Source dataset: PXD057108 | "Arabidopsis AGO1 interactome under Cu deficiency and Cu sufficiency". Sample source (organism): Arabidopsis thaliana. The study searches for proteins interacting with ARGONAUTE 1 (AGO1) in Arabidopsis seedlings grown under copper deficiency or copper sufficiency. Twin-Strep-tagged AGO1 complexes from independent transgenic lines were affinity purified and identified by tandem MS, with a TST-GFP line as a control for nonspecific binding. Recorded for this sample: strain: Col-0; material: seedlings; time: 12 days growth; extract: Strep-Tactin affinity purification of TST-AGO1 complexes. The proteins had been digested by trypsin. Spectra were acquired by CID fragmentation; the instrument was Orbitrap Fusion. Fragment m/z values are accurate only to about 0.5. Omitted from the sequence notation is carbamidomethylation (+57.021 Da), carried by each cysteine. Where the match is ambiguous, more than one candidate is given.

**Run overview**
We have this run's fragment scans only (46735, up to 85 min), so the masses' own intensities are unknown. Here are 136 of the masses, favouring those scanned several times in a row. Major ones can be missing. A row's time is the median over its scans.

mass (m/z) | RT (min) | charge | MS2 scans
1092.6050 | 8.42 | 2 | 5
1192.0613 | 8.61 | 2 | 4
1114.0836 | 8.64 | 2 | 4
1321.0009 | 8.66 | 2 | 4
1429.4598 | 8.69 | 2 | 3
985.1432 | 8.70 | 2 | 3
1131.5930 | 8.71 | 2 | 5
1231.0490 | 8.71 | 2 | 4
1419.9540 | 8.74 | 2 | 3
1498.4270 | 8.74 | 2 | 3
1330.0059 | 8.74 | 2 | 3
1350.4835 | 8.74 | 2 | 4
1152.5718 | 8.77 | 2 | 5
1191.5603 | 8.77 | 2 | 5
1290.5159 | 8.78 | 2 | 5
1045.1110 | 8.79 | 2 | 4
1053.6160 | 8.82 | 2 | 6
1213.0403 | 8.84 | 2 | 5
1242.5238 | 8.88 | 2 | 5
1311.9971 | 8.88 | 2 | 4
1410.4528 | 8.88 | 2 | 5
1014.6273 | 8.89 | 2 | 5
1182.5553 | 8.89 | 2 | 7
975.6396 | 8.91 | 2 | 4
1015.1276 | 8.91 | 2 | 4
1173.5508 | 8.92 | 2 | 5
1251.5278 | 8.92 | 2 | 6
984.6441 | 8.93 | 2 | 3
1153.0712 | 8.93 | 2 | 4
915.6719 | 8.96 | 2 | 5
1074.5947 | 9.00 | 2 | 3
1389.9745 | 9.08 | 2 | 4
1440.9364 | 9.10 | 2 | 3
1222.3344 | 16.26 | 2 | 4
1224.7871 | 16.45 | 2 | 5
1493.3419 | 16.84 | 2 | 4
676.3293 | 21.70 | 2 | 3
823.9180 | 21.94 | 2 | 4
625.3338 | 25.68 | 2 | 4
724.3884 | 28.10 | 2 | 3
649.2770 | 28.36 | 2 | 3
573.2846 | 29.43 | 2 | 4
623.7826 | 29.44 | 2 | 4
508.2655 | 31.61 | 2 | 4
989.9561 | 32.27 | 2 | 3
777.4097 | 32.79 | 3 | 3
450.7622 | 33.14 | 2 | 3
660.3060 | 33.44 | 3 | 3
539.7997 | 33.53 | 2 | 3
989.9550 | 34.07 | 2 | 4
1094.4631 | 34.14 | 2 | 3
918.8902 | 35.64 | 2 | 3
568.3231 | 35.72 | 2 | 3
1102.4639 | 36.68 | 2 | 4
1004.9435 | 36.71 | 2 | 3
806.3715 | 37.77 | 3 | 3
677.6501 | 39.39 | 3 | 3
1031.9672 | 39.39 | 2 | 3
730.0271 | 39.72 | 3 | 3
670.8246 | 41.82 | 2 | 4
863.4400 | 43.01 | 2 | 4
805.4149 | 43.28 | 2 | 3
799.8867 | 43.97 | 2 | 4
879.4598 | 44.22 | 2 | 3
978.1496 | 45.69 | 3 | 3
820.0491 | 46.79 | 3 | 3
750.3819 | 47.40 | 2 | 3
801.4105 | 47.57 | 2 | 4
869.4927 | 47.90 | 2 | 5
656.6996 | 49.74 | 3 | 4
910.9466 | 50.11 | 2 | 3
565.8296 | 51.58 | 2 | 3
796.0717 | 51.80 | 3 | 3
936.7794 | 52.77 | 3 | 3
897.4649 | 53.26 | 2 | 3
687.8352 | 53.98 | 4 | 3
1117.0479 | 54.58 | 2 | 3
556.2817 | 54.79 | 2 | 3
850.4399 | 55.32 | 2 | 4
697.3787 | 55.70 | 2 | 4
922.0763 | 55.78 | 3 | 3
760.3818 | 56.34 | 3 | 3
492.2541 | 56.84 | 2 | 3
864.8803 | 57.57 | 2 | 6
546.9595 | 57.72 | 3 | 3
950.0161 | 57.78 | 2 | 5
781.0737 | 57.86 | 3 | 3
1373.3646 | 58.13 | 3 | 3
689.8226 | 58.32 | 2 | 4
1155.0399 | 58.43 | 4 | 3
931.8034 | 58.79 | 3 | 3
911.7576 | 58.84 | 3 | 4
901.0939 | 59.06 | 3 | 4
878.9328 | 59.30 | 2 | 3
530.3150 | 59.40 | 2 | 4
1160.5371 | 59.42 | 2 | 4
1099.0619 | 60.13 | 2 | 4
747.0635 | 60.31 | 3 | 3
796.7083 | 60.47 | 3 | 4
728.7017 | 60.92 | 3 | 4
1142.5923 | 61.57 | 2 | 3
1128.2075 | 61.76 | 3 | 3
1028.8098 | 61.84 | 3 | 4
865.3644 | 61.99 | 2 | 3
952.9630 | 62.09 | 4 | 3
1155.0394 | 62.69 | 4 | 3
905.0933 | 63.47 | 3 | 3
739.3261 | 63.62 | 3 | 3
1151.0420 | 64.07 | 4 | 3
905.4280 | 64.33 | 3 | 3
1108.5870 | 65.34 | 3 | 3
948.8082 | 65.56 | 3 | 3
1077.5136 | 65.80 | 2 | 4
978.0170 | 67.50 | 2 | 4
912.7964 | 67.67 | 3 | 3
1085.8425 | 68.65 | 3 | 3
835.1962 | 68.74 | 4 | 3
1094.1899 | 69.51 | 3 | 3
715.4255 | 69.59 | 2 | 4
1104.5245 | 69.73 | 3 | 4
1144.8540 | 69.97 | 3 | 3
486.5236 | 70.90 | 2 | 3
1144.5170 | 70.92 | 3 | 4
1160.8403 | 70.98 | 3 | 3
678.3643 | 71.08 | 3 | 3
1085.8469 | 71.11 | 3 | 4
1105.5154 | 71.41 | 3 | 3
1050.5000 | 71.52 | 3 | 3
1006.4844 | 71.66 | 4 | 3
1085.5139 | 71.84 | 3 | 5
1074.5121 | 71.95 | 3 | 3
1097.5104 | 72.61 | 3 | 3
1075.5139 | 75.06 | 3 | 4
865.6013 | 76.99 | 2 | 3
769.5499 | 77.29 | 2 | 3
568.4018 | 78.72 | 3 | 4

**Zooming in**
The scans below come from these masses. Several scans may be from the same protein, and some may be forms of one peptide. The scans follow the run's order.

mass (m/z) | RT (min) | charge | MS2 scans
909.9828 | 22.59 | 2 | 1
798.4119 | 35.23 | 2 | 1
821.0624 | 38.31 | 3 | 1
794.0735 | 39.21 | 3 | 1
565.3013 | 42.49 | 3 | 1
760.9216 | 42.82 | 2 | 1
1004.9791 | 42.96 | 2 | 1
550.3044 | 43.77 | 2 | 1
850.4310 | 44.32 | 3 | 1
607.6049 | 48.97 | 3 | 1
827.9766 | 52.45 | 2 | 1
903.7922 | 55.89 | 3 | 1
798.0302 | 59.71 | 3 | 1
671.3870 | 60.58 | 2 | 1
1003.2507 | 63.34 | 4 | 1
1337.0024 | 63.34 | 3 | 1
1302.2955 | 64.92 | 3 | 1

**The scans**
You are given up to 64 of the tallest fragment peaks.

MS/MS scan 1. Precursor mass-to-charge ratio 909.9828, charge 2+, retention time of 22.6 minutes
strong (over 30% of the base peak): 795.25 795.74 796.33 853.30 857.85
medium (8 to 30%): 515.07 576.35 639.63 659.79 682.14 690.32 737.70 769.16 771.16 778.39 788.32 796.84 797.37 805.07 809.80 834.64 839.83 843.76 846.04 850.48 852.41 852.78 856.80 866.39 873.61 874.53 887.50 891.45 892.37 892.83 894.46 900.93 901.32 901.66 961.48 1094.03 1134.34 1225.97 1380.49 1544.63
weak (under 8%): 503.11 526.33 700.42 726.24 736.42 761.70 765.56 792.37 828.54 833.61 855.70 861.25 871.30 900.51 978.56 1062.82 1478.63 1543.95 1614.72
Assigned peaks: 736.42 (y7) | 978.56 (y9) | 690.32 (y13++) | 1478.63 (y14) | 796.33 (y15++) | 846.04 (y16++) | 1544.63 (b16) | 961.48 (y9-NH3) | 526.33 (a6) | 901.32 (precursor-H2O++)
Top candidate: AGVIVNASENKSSSAEKK
Assignment confidence: 0.90

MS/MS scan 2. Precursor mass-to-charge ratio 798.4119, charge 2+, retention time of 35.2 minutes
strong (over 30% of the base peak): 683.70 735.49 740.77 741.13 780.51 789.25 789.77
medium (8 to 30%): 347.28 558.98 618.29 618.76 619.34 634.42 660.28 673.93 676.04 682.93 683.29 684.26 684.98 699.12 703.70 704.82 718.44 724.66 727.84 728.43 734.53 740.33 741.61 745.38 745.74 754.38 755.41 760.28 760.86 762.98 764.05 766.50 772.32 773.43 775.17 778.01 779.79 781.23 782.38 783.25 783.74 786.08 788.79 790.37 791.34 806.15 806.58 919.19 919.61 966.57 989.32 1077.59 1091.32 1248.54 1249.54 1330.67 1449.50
Assigned peaks: 347.28 (y3) | 634.42 (y6) | 735.49 (y7) | 806.58 (y8) | 919.61 (y9) | 1077.59 (y11) | 1249.54 (b13) | 718.44 (y7-NH3) | 660.28 (b7-NH3) | 772.32 (b8-H2O) | 1330.67 (b14-H2O) | 789.25 (precursor-H2O++)
Top candidate: STSENGTLATSTVVTK
Assignment confidence: 0.99

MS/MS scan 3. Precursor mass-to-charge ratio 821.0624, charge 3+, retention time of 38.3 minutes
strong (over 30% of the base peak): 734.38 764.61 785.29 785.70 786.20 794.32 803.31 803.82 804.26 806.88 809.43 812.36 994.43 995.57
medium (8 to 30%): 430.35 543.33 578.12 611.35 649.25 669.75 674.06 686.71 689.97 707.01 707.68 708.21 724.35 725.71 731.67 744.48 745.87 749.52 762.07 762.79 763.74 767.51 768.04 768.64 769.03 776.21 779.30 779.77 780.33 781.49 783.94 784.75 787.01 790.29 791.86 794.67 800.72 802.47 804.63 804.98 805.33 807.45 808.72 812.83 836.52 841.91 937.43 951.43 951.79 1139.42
Assigned peaks: 779.30 (y7) | 836.52 (y8) | 994.43 (y10) | 543.33 (b6) | 734.38 (b14++) | 841.91 (b17++) | 762.79 (y15++ or b15++) | 937.43 (y9 or b9)
Top candidate: LADADGKEHVACSIGTGPVDSAYK
Assignment confidence: 0.90

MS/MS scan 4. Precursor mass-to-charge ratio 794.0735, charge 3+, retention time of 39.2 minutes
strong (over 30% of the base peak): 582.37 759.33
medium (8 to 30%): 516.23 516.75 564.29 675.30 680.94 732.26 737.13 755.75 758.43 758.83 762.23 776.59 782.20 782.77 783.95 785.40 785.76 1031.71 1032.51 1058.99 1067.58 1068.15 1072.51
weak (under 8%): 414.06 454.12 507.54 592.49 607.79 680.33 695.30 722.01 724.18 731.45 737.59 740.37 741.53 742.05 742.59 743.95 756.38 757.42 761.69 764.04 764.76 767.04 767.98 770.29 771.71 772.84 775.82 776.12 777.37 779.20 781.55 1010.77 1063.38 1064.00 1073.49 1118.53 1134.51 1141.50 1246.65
Assigned peaks: 592.49 (y5) | 1031.71 (y10) | 516.23 (y10++) | 1118.53 (y11) | 1246.65 (y12) | 1067.58 (y20++) | 564.29 (b5) | 1134.51 (b10) | 675.30 (b12++) | 1032.51 (y10 M+1)
Top candidate: VFDTTLRDGEQSPGATLTSKEK
Assignment confidence: 0.90

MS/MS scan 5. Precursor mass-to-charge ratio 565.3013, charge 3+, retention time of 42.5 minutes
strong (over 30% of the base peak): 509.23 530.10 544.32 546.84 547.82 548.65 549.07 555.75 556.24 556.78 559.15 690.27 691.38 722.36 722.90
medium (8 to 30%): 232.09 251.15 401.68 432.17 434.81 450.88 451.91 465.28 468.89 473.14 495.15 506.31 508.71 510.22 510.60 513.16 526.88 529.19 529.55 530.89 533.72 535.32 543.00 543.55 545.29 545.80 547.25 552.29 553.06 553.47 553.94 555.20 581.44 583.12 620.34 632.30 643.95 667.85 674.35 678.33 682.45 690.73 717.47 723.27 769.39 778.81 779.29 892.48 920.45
Assigned peaks: 232.09 (y2) | 432.17 (y4) | 674.35 (y6) | 509.23 (y9++) | 722.36 (y14++) | 251.15 (b2) | 678.33 (b7) | 892.48 (b9) | 779.29 (b8 or y15++)
Top candidate: HLGTGPDTLKEIAEGR
Assignment confidence: 0.99

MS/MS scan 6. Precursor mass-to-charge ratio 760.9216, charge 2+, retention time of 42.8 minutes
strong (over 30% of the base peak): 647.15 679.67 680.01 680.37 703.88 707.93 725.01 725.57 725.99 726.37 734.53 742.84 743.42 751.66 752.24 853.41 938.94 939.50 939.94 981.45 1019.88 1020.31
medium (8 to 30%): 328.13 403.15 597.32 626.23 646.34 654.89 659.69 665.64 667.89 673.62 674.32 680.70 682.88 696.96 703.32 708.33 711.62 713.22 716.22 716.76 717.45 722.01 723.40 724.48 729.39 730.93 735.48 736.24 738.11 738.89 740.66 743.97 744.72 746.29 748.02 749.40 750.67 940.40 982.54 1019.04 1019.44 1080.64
Assigned peaks: 724.48 (y6) | 853.41 (y7) | 981.45 (y8) | 1080.64 (y9) | 597.32 (y10++) | 654.89 (y11++) | 711.62 (y12++) | 328.13 (b3) | 751.66 (precursor-H2O++) | 982.54 (y8 M+1)
Top candidate: VIDLVKEYNAQTK
Assignment confidence: 0.90

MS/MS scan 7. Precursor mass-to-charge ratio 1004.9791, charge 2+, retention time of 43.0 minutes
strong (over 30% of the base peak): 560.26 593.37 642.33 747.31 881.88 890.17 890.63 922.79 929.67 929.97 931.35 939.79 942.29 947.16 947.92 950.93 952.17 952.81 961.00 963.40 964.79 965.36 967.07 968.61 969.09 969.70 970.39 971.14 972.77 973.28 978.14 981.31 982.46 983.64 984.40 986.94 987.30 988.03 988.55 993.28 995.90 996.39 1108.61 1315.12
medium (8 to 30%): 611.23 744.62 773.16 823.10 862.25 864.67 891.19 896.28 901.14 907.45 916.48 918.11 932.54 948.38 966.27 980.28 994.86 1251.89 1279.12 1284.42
Assigned peaks: 593.37 (y5) | 995.90 (precursor-H2O++)
Top candidate: EALSDGGNSDKNIDEFVAK
Assignment confidence: 0.90

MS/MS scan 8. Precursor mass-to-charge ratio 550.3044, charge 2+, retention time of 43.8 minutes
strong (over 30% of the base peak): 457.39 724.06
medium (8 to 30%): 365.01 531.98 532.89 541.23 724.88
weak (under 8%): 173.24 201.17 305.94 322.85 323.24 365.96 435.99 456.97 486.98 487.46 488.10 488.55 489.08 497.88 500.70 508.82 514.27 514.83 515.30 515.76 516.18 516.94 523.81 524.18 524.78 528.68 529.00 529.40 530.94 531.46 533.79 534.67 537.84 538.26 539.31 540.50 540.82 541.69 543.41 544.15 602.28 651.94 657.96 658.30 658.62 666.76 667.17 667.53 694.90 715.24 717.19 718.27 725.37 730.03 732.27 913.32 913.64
Assigned peaks: 488.10 (y4) | 602.28 (y5) | 717.19 (y6) | 913.32 (y8) | 457.39 (y8++) | 365.01 (b4-H2O) | 541.23 (precursor-H2O++) | 365.96 (b4-H2O M+1)
Top candidate: VSPVDNDILK
Assignment confidence: 0.95

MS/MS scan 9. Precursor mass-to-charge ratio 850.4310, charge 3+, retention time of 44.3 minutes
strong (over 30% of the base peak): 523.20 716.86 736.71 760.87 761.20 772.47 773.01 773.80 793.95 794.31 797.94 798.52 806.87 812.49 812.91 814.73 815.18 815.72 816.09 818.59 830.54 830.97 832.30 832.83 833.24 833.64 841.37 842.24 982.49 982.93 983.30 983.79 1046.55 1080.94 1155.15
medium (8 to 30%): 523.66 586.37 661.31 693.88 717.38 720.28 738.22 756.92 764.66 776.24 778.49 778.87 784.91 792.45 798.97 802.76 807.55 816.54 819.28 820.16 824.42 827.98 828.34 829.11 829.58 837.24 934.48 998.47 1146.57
Assigned peaks: 661.31 (y7) | 776.24 (y8) | 832.30 (y16++) | 982.49 (y19++) | 1046.55 (y20++) | 812.91 (y23+++) | 830.54 (b7) | 1080.94 (b20++)
Top candidate: IKTDKPFGINGSMDLRDGVDASGR
Assignment confidence: 0.90

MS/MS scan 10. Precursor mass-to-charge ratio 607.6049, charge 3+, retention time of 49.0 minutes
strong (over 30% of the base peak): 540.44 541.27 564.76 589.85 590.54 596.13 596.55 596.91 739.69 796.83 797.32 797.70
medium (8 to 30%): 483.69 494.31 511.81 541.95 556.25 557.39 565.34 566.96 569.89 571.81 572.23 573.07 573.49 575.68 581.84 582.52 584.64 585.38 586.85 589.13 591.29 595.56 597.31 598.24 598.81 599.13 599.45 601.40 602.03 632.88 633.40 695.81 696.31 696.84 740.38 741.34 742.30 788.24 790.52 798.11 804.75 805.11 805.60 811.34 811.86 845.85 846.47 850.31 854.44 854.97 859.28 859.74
Assigned peaks: no assignments
Top candidate: unidentified

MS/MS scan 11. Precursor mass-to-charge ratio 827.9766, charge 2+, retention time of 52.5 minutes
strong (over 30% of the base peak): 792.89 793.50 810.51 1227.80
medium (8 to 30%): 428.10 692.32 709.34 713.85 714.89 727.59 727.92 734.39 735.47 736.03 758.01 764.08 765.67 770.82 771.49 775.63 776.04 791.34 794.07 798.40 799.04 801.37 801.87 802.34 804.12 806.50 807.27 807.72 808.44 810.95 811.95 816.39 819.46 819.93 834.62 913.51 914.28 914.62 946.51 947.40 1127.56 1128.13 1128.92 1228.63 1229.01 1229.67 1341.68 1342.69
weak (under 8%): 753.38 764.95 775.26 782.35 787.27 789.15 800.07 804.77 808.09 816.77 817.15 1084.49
Assigned peaks: 734.39 (y7) | 946.51 (y9) | 1227.80 (y12) | 1341.68 (y13) | 735.47 (y14++) | 428.10 (b4) | 709.34 (b7) | 816.39 (y8-NH3) | 692.32 (b7-NH3) | 947.40 (y9 M+1) | 1228.63 (y12 M+1)
Top candidate: NAKNPAIIVGAGLFNR
Assignment confidence: 0.90

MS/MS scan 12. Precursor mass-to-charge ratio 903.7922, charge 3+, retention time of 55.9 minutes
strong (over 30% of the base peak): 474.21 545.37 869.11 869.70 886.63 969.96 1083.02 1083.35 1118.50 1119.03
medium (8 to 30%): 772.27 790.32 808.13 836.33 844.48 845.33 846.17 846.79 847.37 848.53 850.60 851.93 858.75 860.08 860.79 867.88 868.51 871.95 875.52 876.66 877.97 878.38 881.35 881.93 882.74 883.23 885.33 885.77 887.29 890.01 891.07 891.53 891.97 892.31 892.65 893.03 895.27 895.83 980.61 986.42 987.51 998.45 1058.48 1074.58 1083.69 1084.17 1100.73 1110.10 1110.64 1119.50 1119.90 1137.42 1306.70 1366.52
Assigned peaks: 474.21 (y4) | 545.37 (y5) | 772.27 (y8) | 885.33 (y9) | 1100.73 (y11) | 892.31 (y17++) | 969.96 (b18++) | 1083.35 (b21++) | 1119.03 (b22++) | 868.51 (y9-NH3)
Top candidate: NSSLRPTNGYAFISTSQIGGLAPDSR
Assignment confidence: 0.90

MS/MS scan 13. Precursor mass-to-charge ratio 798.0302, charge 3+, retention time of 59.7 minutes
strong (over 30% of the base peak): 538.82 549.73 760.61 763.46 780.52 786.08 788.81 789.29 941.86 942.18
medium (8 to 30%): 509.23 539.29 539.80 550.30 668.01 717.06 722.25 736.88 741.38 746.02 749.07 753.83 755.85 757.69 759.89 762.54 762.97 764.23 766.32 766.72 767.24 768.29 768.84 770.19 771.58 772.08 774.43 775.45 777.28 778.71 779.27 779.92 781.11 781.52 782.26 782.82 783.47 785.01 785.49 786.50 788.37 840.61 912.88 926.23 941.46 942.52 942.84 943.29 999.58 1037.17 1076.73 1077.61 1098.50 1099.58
Assigned peaks: no assignments
Top candidate: no peptide assigned

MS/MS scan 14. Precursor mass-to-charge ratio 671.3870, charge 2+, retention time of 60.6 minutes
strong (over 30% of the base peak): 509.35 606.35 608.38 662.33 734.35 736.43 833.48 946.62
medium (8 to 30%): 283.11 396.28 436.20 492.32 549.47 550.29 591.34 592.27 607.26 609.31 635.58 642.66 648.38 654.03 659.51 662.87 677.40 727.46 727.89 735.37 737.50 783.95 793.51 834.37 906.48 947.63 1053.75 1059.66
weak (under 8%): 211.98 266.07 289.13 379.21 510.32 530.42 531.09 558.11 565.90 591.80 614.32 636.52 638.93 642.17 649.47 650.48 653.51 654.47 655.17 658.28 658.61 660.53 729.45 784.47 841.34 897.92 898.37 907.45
Compared with scan 11, the neutral mass is about 313.18 Da lighter. The peaks in common include that scan's y7 and y9. Shifted by that mass: scan 11's b7 to 396.28 (b4 here).
Assigned peaks: 289.13 (y2) | 436.20 (y3) | 549.47 (y4) | 606.35 (y5) | 677.40 (y6) | 734.35 (y7) | 833.48 (y8) | 946.62 (y9) | 1059.66 (y10) | 530.42 (y10++) | 565.90 (y11++) | 614.32 (y12++) | 211.98 (b2) | 283.11 (b3) | 396.28 (b4) | 509.35 (b5) | 608.38 (b6) | 736.43 (b8) | 793.51 (b9) | 906.48 (b10) | 1053.75 (b11) | 266.07 (b3-NH3) | 379.21 (b4-NH3) | 492.32 (b5-NH3) | 591.34 (b6-NH3) | 648.38 (b7-NH3) | 662.33 (precursor-H2O++) | 510.32 (b5 M+1) | 550.29 (y4 M+1) | 607.26 (y5 M+1) | 609.31 (b6 M+1) | 649.47 (b7-NH3 M+1) | 735.37 (y7 M+1) | 737.50 (b8 M+1) | 834.37 (y8 M+1) | 907.45 (b10 M+1) | 947.63 (y9 M+1)
Top candidate: NPAIIVGAGLFNR
Assignment confidence: 0.99

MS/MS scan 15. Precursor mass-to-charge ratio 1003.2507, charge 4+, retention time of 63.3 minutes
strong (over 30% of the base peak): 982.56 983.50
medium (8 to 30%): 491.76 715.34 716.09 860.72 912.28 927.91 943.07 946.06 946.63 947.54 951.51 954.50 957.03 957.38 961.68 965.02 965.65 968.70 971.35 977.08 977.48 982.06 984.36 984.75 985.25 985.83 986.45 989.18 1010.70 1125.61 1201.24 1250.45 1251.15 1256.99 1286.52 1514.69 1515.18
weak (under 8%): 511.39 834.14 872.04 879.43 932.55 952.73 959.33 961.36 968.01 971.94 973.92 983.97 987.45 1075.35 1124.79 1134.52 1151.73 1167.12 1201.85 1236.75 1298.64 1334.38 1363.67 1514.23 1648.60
Assigned peaks: 715.34 (y7) | 982.56 (y10) | 491.76 (y10++) | 511.39 (b5) | 961.68 (b18++) | 1286.52 (b24++) | 1514.69 (b28++) | 1648.60 (b31++) | 983.50 (y10 M+1)
Top candidate: ANVILPASAFTEKEGTYEN[Deamidated]TEGFTQQTVPAVPTVGDAR
Assignment confidence: 0.50
Other possibilities: AN[Deamidated]VILPASAFTEKEGTYENTEGFTQQTVPAVPTVGDAR (prob. 0.10); ANVILPASAFTEKEGTYENTEGFTQQ[Deamidated]TVPAVPTVGDAR (prob. 0.05); ANVILPASAFTEKEGTYENTEGFTQ[Deamidated]QTVPAVPTVGDAR (prob. 0.05)
The doubt is over which residue is modified.

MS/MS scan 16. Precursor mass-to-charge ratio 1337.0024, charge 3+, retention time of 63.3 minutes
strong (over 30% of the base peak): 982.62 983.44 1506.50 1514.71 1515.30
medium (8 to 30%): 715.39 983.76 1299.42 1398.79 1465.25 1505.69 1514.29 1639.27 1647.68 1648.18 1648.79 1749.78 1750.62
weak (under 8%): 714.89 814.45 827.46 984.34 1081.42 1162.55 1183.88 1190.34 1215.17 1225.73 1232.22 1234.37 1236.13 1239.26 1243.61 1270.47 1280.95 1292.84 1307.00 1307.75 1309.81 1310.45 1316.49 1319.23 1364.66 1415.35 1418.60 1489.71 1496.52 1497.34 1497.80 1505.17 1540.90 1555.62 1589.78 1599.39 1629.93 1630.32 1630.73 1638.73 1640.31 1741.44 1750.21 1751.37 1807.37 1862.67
Assigned peaks: 715.39 (y7) | 814.45 (y8) | 982.62 (y10) | 1749.78 (y33++) | 1629.93 (b16) | 1514.71 (b28++) | 1648.18 (b31++) | 1505.69 (b28-NH3++ or b28-H2O++) | 1639.27 (b31-NH3++ or b31-H2O++) | 983.44 (y10 M+1)
Top candidate: ANVILPASAFTEKEGTYENTEGFTQQTVPAVPTVGDAR
Assignment confidence: 0.90

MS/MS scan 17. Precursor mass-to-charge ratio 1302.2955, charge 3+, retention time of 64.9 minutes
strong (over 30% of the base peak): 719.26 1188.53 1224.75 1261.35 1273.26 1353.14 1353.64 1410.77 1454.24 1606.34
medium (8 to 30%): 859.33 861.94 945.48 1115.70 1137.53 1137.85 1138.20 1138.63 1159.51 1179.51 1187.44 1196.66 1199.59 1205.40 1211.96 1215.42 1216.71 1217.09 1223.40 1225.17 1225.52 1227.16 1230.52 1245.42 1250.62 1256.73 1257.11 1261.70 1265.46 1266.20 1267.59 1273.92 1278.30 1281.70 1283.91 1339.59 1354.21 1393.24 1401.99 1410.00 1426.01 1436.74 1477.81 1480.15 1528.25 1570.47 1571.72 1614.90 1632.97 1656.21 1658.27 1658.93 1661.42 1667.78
Assigned peaks: 945.48 (y8) | 1115.70 (y10) | 1216.71 (y11) | 1273.92 (y12) | 1138.20 (y21++) | 1223.40 (y23++) | 1353.14 (y25++) | 1410.77 (y26++) | 1454.24 (y27++) | 1658.27 (y31++) | 1199.59 (b11) | 1480.15 (b28++) | 1256.73 (y12-NH3) | 1401.99 (y13 or y26-H2O++) | 1614.90 (y30++ or y15-NH3)
Top candidate: NVNNFSSSFSDPYGISSRPTDQ[Deamidated]TQGTGLSPFTQLPR with an M+1 precursor
Assignment confidence: 0.60
Other possibilities: NVNNFSSSFSDPYGISSRPTDQTQ[Deamidated]GTGLSPFTQLPR with an M+1 precursor (prob. 0.25)

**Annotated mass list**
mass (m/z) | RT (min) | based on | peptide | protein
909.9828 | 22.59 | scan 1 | AGVIVNASENKSSSAEKK | DRT111
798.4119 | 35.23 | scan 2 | STSENGTLATSTVVTK | Uncharacterized protein (A0A654FD35)
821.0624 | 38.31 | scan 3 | LADADGKEHVACSIGTGPVDSAYK | IPMS1
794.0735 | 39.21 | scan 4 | VFDTTLRDGEQSPGATLTSKEK | IPMS1
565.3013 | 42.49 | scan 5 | HLGTGPDTLKEIAEGR | EMB1467
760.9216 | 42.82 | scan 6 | VIDLVKEYNAQTK | PKP2
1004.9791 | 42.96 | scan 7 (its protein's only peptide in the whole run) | EALSDGGNSDKNIDEFVAK | UGT74D1 (rests on one peptide)
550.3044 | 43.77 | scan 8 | VSPVDNDILK | HAC1
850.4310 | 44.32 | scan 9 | IKTDKPFGINGSMDLRDGVDASGR | PSBR
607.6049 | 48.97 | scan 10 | not assigned | -
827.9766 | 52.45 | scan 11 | NAKNPAIIVGAGLFNR | EMB1467
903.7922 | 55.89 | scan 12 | NSSLRPTNGYAFISTSQIGGLAPDSR | F9F8.12
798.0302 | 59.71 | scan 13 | not assigned | -
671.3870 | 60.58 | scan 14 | NPAIIVGAGLFNR | EMB1467
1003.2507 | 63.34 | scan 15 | ANVILPASAFTEKEGTYEN[Deamidated]TEGFTQQTVPAVPTVGDAR (only a guess) | EMB1467, if the peptide is right
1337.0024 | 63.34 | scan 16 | ANVILPASAFTEKEGTYENTEGFTQQTVPAVPTVGDAR | EMB1467
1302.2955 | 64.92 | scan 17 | NVNNFSSSFSDPYGISSRPTDQ[Deamidated]TQGTGLSPFTQLPR with an M+1 precursor (uncertain) | Uncharacterized protein (A0A654FD35)

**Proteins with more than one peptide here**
- Scans 2 and 17: 2 peptides of Uncharacterized protein (At3g45630, A0A654FD35). These scans cover residues 330-345 and 887-922 of its 989 residues.
- Scans 3 and 4: 2 peptides of 2-isopropylmalate synthase 1, chloroplastic (IPMS1, Q9LPR4). These scans cover residues 91-112 and 509-532 of its 631 residues.
- Scans 5, 11, 14 and 16: 4 peptides of NADH dehydrogenase [ubiquinone] iron-sulfur protein 1, mitochondrial (EMB1467, Q9FGI6). These scans cover residues 484-499, 508-523 and 614-651 of its 748 residues. Scan 15 may belong here too.